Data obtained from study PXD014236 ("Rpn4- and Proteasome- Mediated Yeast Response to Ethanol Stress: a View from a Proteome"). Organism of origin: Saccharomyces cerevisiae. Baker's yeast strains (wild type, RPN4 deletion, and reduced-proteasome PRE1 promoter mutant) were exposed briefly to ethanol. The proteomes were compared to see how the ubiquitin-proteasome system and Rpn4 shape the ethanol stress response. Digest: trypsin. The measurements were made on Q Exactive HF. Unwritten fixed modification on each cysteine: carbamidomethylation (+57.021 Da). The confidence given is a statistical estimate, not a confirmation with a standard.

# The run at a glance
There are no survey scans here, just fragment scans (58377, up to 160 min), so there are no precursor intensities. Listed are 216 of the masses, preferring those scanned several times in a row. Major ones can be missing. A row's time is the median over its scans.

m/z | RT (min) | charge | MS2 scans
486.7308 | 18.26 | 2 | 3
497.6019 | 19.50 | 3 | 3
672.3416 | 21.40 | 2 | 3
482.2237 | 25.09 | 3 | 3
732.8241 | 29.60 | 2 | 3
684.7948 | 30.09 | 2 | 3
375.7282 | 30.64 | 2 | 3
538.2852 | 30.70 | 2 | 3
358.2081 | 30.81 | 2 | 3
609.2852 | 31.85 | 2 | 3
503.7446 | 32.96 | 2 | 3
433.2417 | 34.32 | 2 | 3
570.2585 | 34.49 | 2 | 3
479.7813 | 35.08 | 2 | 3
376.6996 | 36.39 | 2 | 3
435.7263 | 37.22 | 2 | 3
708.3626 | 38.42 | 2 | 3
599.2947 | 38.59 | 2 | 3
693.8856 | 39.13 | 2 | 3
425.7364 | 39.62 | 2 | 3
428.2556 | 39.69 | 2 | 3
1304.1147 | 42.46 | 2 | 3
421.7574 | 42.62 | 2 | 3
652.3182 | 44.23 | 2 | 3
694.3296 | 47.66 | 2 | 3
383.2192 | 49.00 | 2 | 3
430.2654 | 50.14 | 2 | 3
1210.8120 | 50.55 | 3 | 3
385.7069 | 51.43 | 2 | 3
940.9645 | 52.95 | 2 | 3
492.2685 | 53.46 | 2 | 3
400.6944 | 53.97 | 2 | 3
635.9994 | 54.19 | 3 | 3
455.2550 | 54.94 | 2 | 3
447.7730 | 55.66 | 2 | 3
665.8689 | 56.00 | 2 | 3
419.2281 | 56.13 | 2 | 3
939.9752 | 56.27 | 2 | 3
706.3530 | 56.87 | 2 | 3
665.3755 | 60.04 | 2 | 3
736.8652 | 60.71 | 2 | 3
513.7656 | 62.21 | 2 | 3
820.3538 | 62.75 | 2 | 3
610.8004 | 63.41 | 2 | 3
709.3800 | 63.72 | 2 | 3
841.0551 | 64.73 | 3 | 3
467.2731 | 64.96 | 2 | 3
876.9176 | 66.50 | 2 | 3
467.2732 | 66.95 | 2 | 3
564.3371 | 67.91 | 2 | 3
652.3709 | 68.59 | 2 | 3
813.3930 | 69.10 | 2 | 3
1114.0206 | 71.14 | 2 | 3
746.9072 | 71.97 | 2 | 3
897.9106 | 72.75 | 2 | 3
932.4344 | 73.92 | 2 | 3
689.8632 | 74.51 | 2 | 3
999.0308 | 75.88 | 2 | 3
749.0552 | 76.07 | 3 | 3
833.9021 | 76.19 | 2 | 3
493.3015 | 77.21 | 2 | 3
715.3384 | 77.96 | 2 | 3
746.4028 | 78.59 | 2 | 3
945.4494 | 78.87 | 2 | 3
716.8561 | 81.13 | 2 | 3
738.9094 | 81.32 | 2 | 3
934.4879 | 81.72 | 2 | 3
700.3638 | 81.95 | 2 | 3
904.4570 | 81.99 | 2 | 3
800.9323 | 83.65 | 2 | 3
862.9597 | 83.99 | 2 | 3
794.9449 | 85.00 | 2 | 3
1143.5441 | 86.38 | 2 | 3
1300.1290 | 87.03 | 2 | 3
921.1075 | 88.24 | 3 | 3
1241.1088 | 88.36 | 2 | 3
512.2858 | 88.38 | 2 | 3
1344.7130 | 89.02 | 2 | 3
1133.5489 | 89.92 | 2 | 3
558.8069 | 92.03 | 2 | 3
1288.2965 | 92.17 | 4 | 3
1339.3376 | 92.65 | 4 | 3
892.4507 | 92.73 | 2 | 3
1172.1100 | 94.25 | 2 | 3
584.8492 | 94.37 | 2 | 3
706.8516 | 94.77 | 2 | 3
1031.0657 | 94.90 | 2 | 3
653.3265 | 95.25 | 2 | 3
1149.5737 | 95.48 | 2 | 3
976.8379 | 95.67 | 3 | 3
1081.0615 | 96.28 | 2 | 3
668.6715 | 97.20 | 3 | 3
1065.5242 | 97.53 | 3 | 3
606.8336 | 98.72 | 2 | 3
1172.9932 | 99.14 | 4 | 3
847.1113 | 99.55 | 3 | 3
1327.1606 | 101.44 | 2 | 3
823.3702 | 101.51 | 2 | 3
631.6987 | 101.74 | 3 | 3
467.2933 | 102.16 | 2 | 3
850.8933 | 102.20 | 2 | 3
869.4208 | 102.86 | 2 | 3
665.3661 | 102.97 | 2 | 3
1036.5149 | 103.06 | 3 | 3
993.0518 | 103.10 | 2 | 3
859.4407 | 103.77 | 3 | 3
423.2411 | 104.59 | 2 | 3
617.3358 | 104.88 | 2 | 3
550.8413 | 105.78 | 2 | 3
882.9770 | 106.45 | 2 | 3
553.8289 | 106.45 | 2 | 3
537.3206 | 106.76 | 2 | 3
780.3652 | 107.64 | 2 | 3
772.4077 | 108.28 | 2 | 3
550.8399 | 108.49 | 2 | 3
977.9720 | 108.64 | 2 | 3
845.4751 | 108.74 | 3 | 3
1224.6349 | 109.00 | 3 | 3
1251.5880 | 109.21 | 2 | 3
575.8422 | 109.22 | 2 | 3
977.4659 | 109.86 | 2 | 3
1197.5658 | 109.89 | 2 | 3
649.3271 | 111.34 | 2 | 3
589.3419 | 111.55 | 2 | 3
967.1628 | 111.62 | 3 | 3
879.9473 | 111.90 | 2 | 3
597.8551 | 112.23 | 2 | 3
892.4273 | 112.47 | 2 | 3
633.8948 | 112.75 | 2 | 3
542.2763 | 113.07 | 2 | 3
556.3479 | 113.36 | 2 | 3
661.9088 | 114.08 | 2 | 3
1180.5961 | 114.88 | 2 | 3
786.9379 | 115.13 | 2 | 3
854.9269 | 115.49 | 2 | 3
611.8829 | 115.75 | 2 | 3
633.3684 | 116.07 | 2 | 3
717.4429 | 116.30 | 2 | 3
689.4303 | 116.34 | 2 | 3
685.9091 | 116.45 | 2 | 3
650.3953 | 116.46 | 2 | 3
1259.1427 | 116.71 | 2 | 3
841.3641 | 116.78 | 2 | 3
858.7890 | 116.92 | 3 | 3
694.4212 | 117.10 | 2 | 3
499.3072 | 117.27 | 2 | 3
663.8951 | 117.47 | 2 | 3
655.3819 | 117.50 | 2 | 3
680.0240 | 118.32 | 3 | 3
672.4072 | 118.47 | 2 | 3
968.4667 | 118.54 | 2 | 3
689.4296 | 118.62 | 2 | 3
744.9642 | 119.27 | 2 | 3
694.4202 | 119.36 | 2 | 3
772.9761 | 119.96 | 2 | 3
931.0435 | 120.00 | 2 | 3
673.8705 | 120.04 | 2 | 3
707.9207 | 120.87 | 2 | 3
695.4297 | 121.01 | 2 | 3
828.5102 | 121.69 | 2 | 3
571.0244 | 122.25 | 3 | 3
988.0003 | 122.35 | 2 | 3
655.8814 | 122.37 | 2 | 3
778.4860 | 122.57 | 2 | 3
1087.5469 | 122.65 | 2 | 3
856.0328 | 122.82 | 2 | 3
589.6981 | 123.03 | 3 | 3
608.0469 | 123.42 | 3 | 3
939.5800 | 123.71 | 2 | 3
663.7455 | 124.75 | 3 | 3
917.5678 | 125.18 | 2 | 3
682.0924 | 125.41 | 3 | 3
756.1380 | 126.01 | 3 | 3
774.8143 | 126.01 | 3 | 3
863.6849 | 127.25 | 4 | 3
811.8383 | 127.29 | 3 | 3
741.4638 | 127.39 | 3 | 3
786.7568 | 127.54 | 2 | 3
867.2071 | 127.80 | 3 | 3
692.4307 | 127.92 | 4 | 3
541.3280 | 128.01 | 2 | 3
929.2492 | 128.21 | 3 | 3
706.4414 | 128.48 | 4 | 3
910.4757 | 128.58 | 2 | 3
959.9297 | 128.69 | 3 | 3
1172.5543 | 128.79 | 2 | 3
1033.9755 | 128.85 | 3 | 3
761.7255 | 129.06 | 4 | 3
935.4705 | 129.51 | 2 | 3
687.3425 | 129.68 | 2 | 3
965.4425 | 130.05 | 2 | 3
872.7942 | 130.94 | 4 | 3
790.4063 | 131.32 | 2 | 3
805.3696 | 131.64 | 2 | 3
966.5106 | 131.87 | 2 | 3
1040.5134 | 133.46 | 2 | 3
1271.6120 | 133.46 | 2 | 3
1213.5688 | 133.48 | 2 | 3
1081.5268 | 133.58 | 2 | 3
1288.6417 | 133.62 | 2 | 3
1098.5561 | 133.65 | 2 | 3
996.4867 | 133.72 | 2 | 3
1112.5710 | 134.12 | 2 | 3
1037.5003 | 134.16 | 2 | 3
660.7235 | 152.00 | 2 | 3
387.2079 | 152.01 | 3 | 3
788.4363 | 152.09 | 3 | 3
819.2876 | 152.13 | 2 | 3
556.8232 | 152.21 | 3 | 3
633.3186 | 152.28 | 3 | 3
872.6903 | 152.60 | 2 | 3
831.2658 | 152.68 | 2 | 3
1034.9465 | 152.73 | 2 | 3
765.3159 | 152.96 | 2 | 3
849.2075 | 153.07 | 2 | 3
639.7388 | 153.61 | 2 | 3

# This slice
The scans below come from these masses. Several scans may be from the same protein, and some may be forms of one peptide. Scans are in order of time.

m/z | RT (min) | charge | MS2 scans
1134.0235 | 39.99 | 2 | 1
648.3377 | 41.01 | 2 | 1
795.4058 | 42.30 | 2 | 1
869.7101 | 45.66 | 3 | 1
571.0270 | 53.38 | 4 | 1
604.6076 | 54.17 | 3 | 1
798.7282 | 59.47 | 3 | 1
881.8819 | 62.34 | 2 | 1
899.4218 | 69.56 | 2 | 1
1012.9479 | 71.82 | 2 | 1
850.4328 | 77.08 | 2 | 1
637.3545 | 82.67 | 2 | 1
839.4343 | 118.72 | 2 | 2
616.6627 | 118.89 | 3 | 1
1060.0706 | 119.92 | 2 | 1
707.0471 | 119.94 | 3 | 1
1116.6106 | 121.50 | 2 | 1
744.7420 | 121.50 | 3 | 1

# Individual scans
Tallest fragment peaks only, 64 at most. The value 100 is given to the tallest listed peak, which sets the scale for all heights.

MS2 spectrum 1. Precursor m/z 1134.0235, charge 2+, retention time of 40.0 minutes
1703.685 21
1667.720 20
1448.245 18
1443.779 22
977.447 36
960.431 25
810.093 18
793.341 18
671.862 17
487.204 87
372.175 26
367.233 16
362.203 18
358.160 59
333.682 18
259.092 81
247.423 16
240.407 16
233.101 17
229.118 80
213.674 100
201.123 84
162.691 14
Peptide call: DIEEINSTSSNVGKDDAENTK with an M+1 precursor
Confidence in the match: very likely
Source protein: Binder of USO1 and GRH1 protein 1 (BUG1, Q12191)
Peak assignments:
* 201.123 = a2
* 229.118 = b2
* 259.092 = EE internal
* 358.160 = b3
* 362.203 = y3
* 372.175 = IEE internal
* 487.204 = b4
* 960.431 = y9-NH3
* 977.447 = y9

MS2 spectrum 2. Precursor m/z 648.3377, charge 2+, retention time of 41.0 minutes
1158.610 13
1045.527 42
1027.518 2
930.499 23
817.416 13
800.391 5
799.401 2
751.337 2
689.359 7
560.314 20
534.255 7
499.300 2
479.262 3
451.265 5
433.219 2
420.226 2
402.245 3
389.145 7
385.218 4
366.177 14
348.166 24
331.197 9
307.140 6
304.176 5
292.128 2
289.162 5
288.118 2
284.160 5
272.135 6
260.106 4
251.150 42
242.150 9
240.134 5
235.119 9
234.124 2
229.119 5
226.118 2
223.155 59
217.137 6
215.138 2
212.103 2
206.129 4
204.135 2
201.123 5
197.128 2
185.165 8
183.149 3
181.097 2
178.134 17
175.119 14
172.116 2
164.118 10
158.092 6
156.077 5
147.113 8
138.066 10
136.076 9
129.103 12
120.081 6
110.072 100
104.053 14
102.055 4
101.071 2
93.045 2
Peptide call: HLDIQEGTLGGR
Confidence in the match: near certain
Source protein: Zinc finger chaperone ZPR1 (ZPR1, P53303)
Peak assignments:
* 101.071 = imm(Q)
* 102.055 = imm(E)
* 110.072 = imm(H)
* 158.092 = y1-NH3
* 175.119 = y1
* 197.128 = TL-H2O internal
* 201.123 = LD-CO internal
* 215.138 = TL internal
* 223.155 = a2
* 229.119 = LD internal
* 242.150 = IQ internal
* 251.150 = b2
* 272.135 = y3-NH3
* 288.118 = EGT internal
* 289.162 = y3
* 348.166 = b3-H2O
* 366.177 = b3
* 385.218 = y4-NH3
* 402.245 = y4
* 451.265 = a4
* 479.262 = b4
* 560.314 = y6
* 689.359 = y7
* 799.401 = y8-H2O
* 800.391 = y8-NH3
* 817.416 = y8
* 930.499 = y9
* 1027.518 = y10-H2O
* 1045.527 = y10
* 1158.610 = y11

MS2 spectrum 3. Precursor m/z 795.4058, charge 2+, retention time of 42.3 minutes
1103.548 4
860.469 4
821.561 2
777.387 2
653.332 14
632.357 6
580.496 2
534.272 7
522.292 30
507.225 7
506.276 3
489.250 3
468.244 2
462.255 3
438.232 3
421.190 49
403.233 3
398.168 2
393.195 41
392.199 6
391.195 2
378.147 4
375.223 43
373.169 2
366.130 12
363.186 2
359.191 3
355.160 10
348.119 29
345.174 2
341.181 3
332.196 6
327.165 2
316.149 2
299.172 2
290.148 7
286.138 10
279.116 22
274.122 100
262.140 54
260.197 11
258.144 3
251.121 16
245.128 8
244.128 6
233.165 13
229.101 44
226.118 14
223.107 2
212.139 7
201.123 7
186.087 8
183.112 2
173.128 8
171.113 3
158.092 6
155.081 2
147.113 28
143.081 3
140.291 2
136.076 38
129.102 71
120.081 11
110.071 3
Peptide call: TKEQNEDLGLSDIK
Confidence in the match: very likely
Source protein: Zinc finger chaperone ZPR1 (ZPR1, P53303)
Peak assignments:
* 129.102 = y1-H2O
* 147.113 = y1
* 212.139 = b2-H2O
* 260.197 = y2
* 341.181 = b3-H2O
* 359.191 = b3
* 375.223 = y3
* 462.255 = y4
* 632.357 = y6
* 860.469 = y8
* 1103.548 = y10

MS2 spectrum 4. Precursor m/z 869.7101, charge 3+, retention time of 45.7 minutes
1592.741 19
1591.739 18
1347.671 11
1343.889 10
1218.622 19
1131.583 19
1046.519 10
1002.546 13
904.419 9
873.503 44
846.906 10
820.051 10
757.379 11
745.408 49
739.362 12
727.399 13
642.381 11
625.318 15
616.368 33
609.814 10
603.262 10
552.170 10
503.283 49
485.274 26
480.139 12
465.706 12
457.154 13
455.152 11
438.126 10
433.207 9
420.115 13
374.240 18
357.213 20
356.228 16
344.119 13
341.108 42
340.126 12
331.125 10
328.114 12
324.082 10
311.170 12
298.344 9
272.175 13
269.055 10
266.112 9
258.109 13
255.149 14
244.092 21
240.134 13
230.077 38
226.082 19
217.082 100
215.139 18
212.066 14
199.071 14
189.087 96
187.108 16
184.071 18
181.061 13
Peptide call: SENNDQNDVDEESEEKEIEQVK
Confidence in the match: near certain
Source protein: Binder of USO1 and GRH1 protein 1 (BUG1, Q12191)
Peak assignments:
* 189.087 = a2
* 199.071 = b2-H2O
* 217.082 = b2
* 226.082 = EN-H2O internal
* 230.077 = ND internal
* 244.092 = EN internal
* 258.109 = EQ internal
* 331.125 = b3
* 344.119 = NND internal
* 356.228 = y3-H2O
* 357.213 = y3-NH3
* 374.240 = y3
* 485.274 = y4-H2O
* 503.283 = y4
* 609.814 = y10²⁺
* 616.368 = y5
* 727.399 = y6-H2O
* 745.408 = y6
* 873.503 = y7
* 1002.546 = y8
* 1131.583 = y9
* 1218.622 = y10
* 1347.671 = y11
* 1591.739 = y13
* 1592.741 = y13 isotope

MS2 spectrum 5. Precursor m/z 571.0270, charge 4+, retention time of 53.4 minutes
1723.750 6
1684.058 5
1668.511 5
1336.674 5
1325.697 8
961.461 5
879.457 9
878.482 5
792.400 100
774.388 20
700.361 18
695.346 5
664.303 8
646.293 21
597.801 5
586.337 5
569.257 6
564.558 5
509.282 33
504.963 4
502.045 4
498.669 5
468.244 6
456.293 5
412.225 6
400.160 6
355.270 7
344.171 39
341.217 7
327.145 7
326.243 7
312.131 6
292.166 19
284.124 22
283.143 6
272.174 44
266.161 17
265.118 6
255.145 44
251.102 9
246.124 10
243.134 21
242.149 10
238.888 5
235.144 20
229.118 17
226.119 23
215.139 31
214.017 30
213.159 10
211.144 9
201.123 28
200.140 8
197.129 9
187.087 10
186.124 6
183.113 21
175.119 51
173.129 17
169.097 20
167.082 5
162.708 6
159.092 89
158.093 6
Peptide call: LDDPAGNSWIEYKPGEPQHK
Confidence in the match: very likely
Source protein: Zinc finger chaperone ZPR1 (ZPR1, P53303)
Peak assignments:
* 159.092 = imm(W)
* 201.123 = a2
* 226.119 = PAG internal
* 229.118 = b2
* 255.145 = y4²⁺
* 266.161 = y2-H2O
* 284.124 = DPA internal
* 509.282 = y4
* 569.257 = b6
* 597.801 = y10-H2O²⁺
* 646.293 = PGEPQH internal
* 695.346 = y6
* 774.388 = y7-H2O
* 792.400 = y7
* 1325.697 = y11

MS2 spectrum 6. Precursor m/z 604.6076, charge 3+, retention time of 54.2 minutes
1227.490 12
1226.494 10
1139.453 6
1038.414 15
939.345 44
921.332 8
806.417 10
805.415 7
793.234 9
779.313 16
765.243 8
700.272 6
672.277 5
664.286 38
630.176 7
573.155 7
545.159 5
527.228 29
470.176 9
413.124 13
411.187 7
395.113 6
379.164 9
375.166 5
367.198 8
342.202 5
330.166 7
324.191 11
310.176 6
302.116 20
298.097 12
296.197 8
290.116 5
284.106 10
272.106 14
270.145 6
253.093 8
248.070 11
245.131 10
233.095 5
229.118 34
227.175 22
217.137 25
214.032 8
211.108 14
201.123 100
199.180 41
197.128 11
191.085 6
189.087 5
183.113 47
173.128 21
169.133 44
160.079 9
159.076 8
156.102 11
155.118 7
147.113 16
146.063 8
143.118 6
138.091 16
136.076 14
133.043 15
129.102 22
Peptide call: EVIIMSTVCDHCGYK
Confidence in the match: near certain
Source protein: Zinc finger chaperone ZPR1 (ZPR1, P53303)
Peak assignments:
* 129.102 = y1-H2O
* 133.043 = imm(C(cam))
* 136.076 = imm(Y)
* 147.113 = y1
* 189.087 = ST internal
* 199.180 = II-CO internal
* 201.123 = a2
* 211.108 = b2-H2O
* 217.137 = IM-CO internal
* 227.175 = II internal
* 229.118 = b2
* 245.131 = IM internal
* 253.093 = DH internal
* 298.097 = HC internal
* 310.176 = y2
* 324.191 = b3-H2O
* 342.202 = b3
* 367.198 = y3
* 413.124 = CDH internal
* 470.176 = y7²⁺
* 527.228 = y4
* 573.155 = CDHC internal
* 664.286 = y5
* 779.313 = y6
* 921.332 = y7-H2O
* 939.345 = y7
* 1038.414 = y8
* 1139.453 = y9
* 1226.494 = y10
* 1227.490 = y10 isotope

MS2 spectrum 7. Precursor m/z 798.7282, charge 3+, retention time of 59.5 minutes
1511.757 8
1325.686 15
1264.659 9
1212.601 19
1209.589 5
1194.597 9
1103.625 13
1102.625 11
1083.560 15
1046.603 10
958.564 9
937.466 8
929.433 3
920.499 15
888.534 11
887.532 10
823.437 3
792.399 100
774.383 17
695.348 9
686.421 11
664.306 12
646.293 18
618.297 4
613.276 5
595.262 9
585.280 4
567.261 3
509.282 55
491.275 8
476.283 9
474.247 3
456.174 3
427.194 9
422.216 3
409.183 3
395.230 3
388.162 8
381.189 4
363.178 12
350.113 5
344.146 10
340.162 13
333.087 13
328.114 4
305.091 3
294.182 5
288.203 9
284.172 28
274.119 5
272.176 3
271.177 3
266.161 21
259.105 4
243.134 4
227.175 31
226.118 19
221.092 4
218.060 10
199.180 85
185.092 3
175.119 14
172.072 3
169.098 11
Relative to scan 5, the neutral mass is about 113.08 Da heavier. Shared peaks include scan 5's y4, y6, y7 and y11.
Peptide call: ILDDPAGNSWIEYKPGEPQHK
Confidence in the match: near certain
Source protein: Zinc finger chaperone ZPR1 (ZPR1, P53303)
Peak assignments:
* 169.098 = PA internal
* 172.072 = GN internal
* 199.180 = a2
* 226.118 = PQ internal
* 227.175 = b2
* 243.134 = IE internal
* 259.105 = GNS internal
* 266.161 = y2-H2O
* 274.119 = SW internal
* 284.172 = y2
* 328.114 = DDP internal
* 340.162 = PAGN internal
* 344.146 = LDD internal
* 363.178 = PQH internal
* 388.162 = NSW internal
* 427.194 = PAGNS internal
* 491.275 = y4-H2O
* 509.282 = y4
* 613.276 = PAGNSW internal
* 646.293 = PGEPQH internal
* 695.348 = y6
* 774.383 = y7-H2O
* 792.399 = y7
* 920.499 = y8
* 1083.560 = y9
* 1194.597 = y10-H2O
* 1212.601 = y10
* 1325.686 = y11
* 1511.757 = y12

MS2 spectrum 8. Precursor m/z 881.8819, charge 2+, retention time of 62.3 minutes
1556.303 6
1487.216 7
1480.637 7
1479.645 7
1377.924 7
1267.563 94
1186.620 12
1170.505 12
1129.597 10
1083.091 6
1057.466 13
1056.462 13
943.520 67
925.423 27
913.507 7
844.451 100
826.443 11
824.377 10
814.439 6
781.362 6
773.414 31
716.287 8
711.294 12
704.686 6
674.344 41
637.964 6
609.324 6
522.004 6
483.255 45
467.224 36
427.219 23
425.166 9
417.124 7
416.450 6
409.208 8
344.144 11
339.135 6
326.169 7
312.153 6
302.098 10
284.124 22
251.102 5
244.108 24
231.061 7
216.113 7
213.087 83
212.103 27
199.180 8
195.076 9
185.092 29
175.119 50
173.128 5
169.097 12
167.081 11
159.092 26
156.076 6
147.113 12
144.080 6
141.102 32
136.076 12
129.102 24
Peptide call: APDPDPNMTIEDYER
Confidence in the match: near certain
Source protein: Zinc finger chaperone ZPR1 (ZPR1, P53303)
Peak assignments:
* 136.076 = imm(Y)
* 141.102 = a2
* 169.097 = b2
* 175.119 = y1
* 284.124 = b3
* 425.166 = PDPD internal
* 467.224 = y3
* 711.294 = y5
* 824.377 = y6
* 925.423 = y7
* 1056.462 = y8
* 1057.466 = y8 isotope
* 1170.505 = y9
* 1267.563 = y10
* 1479.645 = y12
* 1480.637 = y12 isotope

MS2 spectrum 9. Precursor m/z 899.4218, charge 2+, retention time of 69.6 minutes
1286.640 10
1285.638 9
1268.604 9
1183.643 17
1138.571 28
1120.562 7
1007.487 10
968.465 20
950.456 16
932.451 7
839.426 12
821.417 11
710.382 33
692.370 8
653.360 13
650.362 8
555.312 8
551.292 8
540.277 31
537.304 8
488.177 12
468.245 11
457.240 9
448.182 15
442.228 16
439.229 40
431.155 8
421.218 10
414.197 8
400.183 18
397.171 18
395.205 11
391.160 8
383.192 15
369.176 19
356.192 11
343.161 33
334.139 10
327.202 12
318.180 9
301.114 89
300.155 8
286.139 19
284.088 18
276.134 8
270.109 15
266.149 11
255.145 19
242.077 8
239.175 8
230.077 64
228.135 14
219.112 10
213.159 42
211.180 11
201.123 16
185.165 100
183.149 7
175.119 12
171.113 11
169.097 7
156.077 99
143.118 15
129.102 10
Peptide call: ATDIENFNNEVQTFR
Confidence in the match: very likely
Source protein: Zinc finger chaperone ZPR1 (ZPR1, P53303)
Peak assignments:
* 175.119 = y1
* 270.109 = b3-H2O
* 383.192 = b4-H2O
* 551.292 = y4
* 650.362 = y5
* 1007.487 = y8
* 1268.604 = y10

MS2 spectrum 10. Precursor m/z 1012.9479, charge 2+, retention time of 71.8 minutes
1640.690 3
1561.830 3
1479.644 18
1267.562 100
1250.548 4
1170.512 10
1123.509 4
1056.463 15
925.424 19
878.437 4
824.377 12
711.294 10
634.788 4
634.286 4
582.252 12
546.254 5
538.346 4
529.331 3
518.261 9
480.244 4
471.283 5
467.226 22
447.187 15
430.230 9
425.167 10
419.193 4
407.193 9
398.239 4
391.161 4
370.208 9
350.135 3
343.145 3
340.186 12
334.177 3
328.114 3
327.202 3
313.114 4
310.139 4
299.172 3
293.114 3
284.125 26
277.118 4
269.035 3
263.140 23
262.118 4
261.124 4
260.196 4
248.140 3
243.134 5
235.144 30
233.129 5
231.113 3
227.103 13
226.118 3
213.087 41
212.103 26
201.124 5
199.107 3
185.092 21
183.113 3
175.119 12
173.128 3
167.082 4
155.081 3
Against scan 8, the neutral mass is about 262.13 Da heavier. The peaks in common include that scan's y3, y5, y6, y7, y8, y9, y10 and y12. Shifted by that mass: that scan's b3 to 546.254 (b5 here).
Peptide call: VYAPDPDPNMTIEDYER
Confidence in the match: near certain
Source protein: Zinc finger chaperone ZPR1 (ZPR1, P53303)
Peak assignments:
* 175.119 = y1
* 185.092 = PD-CO internal
* 212.103 = PN internal
* 213.087 = PD internal
* 235.144 = a2
* 243.134 = IE internal
* 263.140 = b2
* 284.125 = APD internal
* 293.114 = YE internal
* 310.139 = PDP internal
* 328.114 = DPD internal
* 334.177 = b3
* 343.145 = PNM internal
* 425.167 = PDPD internal
* 447.187 = YAPD internal
* 467.226 = y3
* 518.261 = a5
* 546.254 = b5
* 582.252 = y4
* 634.286 = y10²⁺
* 634.788 = y10²⁺ isotope
* 711.294 = y5
* 824.377 = y6
* 925.424 = y7
* 1056.463 = y8
* 1170.512 = y9
* 1250.548 = y10-NH3
* 1267.562 = y10
* 1479.644 = y12

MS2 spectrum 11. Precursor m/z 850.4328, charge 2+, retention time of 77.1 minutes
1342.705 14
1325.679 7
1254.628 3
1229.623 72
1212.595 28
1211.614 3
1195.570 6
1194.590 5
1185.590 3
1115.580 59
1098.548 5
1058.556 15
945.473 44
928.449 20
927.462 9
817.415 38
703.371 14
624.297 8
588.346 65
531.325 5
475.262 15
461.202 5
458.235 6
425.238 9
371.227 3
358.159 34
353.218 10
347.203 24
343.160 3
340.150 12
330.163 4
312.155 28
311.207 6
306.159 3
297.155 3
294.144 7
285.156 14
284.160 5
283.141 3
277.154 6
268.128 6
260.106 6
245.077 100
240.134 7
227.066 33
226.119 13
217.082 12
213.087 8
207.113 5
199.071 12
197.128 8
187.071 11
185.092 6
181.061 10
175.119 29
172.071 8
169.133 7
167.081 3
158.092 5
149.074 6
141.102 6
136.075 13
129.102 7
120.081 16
Peptide call: EDIINGLQNDLQTAR
Confidence in the match: near certain
Source protein: Binder of USO1 and GRH1 protein 1 (BUG1, Q12191)
Peak assignments:
* 158.092 = y1-NH3
* 172.071 = NG internal
* 175.119 = y1
* 217.082 = a2
* 227.066 = b2-H2O
* 245.077 = b2
* 285.156 = ING internal
* 330.163 = a3
* 340.150 = b3-H2O
* 343.160 = NDL internal
* 347.203 = y3
* 358.159 = b3
* 458.235 = y4-NH3
* 475.262 = y4
* 588.346 = y5
* 624.297 = b6-H2O
* 703.371 = y6
* 817.415 = y7
* 927.462 = y8-H2O
* 928.449 = y8-NH3
* 945.473 = y8
* 1058.556 = y9
* 1098.548 = y10-NH3
* 1115.580 = y10
* 1211.614 = y11-H2O
* 1212.595 = y11-NH3
* 1229.623 = y11
* 1325.679 = y12-NH3
* 1342.705 = y12

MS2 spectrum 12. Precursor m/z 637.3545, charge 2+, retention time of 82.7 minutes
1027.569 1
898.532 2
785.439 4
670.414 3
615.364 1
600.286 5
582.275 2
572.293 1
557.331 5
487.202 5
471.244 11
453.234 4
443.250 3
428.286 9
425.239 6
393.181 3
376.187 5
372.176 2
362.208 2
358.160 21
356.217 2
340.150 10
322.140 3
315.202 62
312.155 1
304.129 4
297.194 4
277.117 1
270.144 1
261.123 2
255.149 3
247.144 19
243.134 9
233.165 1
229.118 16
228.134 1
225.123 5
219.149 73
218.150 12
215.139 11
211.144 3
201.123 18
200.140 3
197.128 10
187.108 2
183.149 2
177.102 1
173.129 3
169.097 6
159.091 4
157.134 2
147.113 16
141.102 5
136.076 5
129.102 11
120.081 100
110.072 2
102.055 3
Peptide call: FVELDIEIPAK
Confidence in the match: near certain
Source protein: Zinc finger chaperone ZPR1 (ZPR1, P53303)
Peak assignments:
* 102.055 = imm(E)
* 120.081 = imm(F)
* 129.102 = y1-H2O
* 141.102 = PA-CO internal
* 147.113 = y1
* 169.097 = PA internal
* 183.149 = IP-CO internal
* 200.140 = y2-H2O
* 201.123 = y2-NH3
* 211.144 = IP internal
* 215.139 = EL-CO internal
* 218.150 = y2
* 219.149 = a2
* 225.123 = EL-H2O internal
* 229.118 = VE internal
* 243.134 = EL internal
* 247.144 = b2
* 297.194 = y3-H2O
* 315.202 = y3
* 340.150 = ELD-H2O internal
* 356.217 = IEI internal
* 358.160 = ELD internal
* 376.187 = b3
* 428.286 = y4
* 471.244 = ELDI internal
* 557.331 = y5
* 670.414 = y6
* 785.439 = y7
* 898.532 = y8
* 1027.569 = y9

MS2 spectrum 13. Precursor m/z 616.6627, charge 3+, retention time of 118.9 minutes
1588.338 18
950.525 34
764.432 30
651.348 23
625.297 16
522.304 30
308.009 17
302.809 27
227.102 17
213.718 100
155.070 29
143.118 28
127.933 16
Peptide call: GLDTTAPELSVIESIFR
Confidence in the match: very likely
Source protein: Eukaryotic translation initiation factor 6 (TIF6, Q12522)
Peak assignments:
* 143.118 = a2
* 522.304 = y4
* 651.348 = y5
* 764.432 = y6
* 950.525 = y8

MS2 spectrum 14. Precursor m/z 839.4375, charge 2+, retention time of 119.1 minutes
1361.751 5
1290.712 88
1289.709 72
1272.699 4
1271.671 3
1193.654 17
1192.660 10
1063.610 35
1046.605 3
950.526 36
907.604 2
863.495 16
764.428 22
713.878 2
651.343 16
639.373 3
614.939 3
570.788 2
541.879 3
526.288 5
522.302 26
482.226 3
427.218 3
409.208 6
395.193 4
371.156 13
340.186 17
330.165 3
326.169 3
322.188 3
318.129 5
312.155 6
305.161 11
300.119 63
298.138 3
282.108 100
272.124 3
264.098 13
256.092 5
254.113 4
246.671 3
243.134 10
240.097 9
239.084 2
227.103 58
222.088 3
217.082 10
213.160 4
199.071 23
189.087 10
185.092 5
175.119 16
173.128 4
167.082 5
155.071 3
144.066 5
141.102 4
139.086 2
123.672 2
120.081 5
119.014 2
Compared with scan 13, the neutral mass is about 170.11 Da lighter. The peaks in common include scan 13's y4, y5, y6 and y8.
Peptide call: DTTAPELSVIESIFR
Confidence in the match: near certain
Source protein: Eukaryotic translation initiation factor 6 (TIF6, Q12522)
Peak assignments:
* 120.081 = imm(F)
* 175.119 = y1
* 189.087 = a2
* 199.071 = b2-H2O
* 213.160 = VI internal
* 217.082 = b2
* 227.103 = PE internal
* 243.134 = EL internal
* 298.138 = APE internal
* 300.119 = b3-H2O
* 305.161 = y2-NH3
* 312.155 = ELS-H2O internal
* 318.129 = b3
* 322.188 = y2
* 330.165 = ELS internal
* 340.186 = PEL internal
* 371.156 = b4-H2O
* 427.218 = PELS internal
* 522.302 = y4
* 526.288 = PELSV internal
* 639.373 = PELSVI internal
* 651.343 = y5
* 764.428 = y6
* 863.495 = y7
* 950.526 = y8
* 1063.610 = y9
* 1192.660 = y10
* 1289.709 = y11
* 1290.712 = y11 isotope

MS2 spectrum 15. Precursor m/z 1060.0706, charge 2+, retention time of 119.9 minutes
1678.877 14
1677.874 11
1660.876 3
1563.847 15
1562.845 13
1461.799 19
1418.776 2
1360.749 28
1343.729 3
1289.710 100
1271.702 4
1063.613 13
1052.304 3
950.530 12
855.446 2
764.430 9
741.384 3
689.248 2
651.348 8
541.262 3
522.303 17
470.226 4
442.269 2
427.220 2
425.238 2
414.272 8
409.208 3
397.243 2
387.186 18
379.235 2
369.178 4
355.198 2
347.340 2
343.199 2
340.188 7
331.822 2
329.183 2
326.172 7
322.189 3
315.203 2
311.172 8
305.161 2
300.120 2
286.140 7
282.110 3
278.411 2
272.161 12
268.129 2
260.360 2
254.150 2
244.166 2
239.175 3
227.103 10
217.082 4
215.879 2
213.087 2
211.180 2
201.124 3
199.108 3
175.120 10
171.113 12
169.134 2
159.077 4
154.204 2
Compared with scan 13, the neutral mass is about 271.16 Da heavier. The peaks in common include that scan's y4, y5, y6 and y8.
Peptide call: AVTGLDTTAPELSVIESIFR
Confidence in the match: near certain
Source protein: Eukaryotic translation initiation factor 6 (TIF6, Q12522)
Peak assignments:
* 159.077 = TG internal
* 171.113 = b2
* 175.120 = y1
* 199.108 = PE-CO internal
* 201.124 = VT internal
* 217.082 = DT internal
* 227.103 = PE internal
* 244.166 = a3
* 254.150 = b3-H2O
* 272.161 = b3
* 286.140 = GLD internal
* 305.161 = y2-NH3
* 311.172 = b4-H2O
* 322.189 = y2
* 329.183 = b4
* 340.188 = PEL internal
* 387.186 = TGLD internal
* 414.272 = a5
* 427.220 = PELS internal
* 442.269 = b5
* 522.303 = y4
* 651.348 = y5
* 741.384 = b8-H2O
* 764.430 = y6
* 950.530 = y8
* 1063.613 = y9
* 1271.702 = y11-H2O
* 1289.710 = y11
* 1343.729 = y12-NH3
* 1360.749 = y12
* 1461.799 = y13
* 1562.845 = y14
* 1563.847 = y14 isotope
* 1677.874 = y15
* 1678.877 = y15 isotope

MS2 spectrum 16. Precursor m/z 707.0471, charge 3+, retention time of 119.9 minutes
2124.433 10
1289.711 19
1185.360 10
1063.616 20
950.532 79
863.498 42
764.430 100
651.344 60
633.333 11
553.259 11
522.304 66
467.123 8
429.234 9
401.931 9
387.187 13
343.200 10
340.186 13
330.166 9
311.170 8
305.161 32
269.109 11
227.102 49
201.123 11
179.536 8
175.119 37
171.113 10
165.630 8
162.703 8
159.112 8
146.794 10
The same neutral mass as scan 15, at another charge and at about the same time. Recurring here: that scan's b2, y1, y4, y5, y6, y8, y9 and y11.
Peptide call: AVTGLDTTAPELSVIESIFR
Confidence in the match: very likely
Source protein: Eukaryotic translation initiation factor 6 (TIF6, Q12522)
Peak assignments:
* 171.113 = b2
* 175.119 = y1
* 201.123 = VT internal
* 227.102 = PE internal
* 305.161 = y2-NH3
* 311.170 = b4-H2O
* 330.166 = LDT internal
* 340.186 = PEL internal
* 387.187 = TGLD internal
* 429.234 = ELSV internal
* 522.304 = y4
* 633.333 = y5-H2O
* 651.344 = y5
* 764.430 = y6
* 863.498 = y7
* 950.532 = y8
* 1063.616 = y9
* 1289.711 = y11

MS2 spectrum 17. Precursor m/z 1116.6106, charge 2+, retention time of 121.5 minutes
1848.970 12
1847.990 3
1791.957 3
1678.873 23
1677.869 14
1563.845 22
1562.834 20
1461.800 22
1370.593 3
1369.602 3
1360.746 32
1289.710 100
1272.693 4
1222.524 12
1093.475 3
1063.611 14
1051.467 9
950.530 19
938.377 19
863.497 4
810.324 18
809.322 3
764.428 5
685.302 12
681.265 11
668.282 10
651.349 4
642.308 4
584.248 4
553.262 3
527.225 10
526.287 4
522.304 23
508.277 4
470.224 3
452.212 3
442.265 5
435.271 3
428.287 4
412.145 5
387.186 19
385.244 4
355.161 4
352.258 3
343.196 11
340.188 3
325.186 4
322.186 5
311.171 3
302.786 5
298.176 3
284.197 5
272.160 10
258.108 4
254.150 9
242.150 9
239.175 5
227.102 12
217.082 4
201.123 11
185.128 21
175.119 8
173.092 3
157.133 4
Relative to scan 15, this peptide measures about 113.08 Da heavier. Shared peaks include scan 15's y6, y8, y9, y11, y12, y13, y14 and y15. Shifted by that mass: that scan's b2 to 284.197 (b3 here), b3 to 385.244 (b4 here), b4 to 442.265 (b5 here).
Peptide call: LAVTGLDTTAPELSVIESIFR
Confidence in the match: near certain
Source protein: Eukaryotic translation initiation factor 6 (TIF6, Q12522)
Peak assignments:
* 157.133 = a2
* 173.092 = TA internal
* 175.119 = y1
* 185.128 = b2
* 201.123 = VT internal
* 217.082 = DT internal
* 227.102 = PE internal
* 254.150 = AVT-H2O internal
* 272.160 = AVT internal
* 284.197 = b3
* 322.186 = y2
* 340.188 = PEL internal
* 385.244 = b4
* 387.186 = TGLD internal
* 435.271 = y3
* 442.265 = b5
* 522.304 = y4
* 526.287 = PELSV internal
* 651.349 = y5
* 764.428 = y6
* 863.497 = y7
* 950.530 = y8
* 1063.611 = y9
* 1272.693 = y11-NH3
* 1289.710 = y11
* 1360.746 = y12
* 1461.800 = y13
* 1562.834 = y14
* 1563.845 = y14 isotope
* 1677.869 = y15
* 1678.873 = y15 isotope

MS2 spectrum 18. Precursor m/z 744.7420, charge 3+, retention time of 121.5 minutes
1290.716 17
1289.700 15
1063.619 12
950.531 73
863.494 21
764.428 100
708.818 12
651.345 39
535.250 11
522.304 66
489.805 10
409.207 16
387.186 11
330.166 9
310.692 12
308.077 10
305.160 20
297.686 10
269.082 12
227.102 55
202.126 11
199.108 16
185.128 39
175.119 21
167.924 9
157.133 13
The same neutral mass as scan 17, in a different charge state and at about the same time. Recurring here: that scan's y1, y4, y5, y6, y7, y8, y9 and y11.
Peptide call: LAVTGLDTTAPELSVIESIFR
Confidence in the match: very likely
Source protein: Eukaryotic translation initiation factor 6 (TIF6, Q12522)
Peak assignments:
* 157.133 = a2
* 175.119 = y1
* 185.128 = b2
* 199.108 = PE-CO internal
* 227.102 = PE internal
* 305.160 = y2-NH3
* 330.166 = LDT internal
* 387.186 = TGLD internal
* 522.304 = y4
* 651.345 = y5
* 764.428 = y6
* 863.494 = y7
* 950.531 = y8
* 1063.619 = y9
* 1289.700 = y11

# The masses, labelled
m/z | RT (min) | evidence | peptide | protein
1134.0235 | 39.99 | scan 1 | DIEEINSTSSNVGKDDAENTK with an M+1 precursor | BUG1
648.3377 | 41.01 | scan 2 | HLDIQEGTLGGR | ZPR1
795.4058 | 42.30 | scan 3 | TKEQNEDLGLSDIK | ZPR1
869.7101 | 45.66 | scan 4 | SENNDQNDVDEESEEKEIEQVK | BUG1
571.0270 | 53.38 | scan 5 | LDDPAGNSWIEYKPGEPQHK | ZPR1
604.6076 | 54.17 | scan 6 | EVIIMSTVCDHCGYK | ZPR1
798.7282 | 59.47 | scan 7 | ILDDPAGNSWIEYKPGEPQHK | ZPR1
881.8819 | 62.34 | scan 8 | APDPDPNMTIEDYER | ZPR1
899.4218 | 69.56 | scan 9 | ATDIENFNNEVQTFR | ZPR1
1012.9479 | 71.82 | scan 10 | VYAPDPDPNMTIEDYER | ZPR1
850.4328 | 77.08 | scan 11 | EDIINGLQNDLQTAR | BUG1
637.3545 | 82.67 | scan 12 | FVELDIEIPAK | ZPR1
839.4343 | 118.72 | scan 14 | DTTAPELSVIESIFR | TIF6
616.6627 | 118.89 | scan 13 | GLDTTAPELSVIESIFR | TIF6
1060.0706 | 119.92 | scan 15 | AVTGLDTTAPELSVIESIFR | TIF6
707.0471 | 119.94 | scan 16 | AVTGLDTTAPELSVIESIFR | TIF6
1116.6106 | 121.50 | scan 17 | LAVTGLDTTAPELSVIESIFR | TIF6
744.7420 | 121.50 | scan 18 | LAVTGLDTTAPELSVIESIFR | TIF6

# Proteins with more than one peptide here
- Scans 1, 4 and 11: 3 peptides of Binder of USO1 and GRH1 protein 1 (BUG1, Q12191). These scans cover residues 75-96, 106-126 and 239-253 of its 341 residues.
- Scans 2, 3, 5, 6, 7, 8, 9, 10 and 12: 9 peptides of Zinc finger chaperone ZPR1 (ZPR1, P53303). These scans cover residues 130-140, 199-219, 278-292, 316-330, 375-386 and 454-484 of its 486 residues.
- Scans 13, 14, 15, 16, 17 and 18: 4 peptides of Eukaryotic translation initiation factor 6 (TIF6, Q12522). These scans cover residues 203-223 of its 245 residues.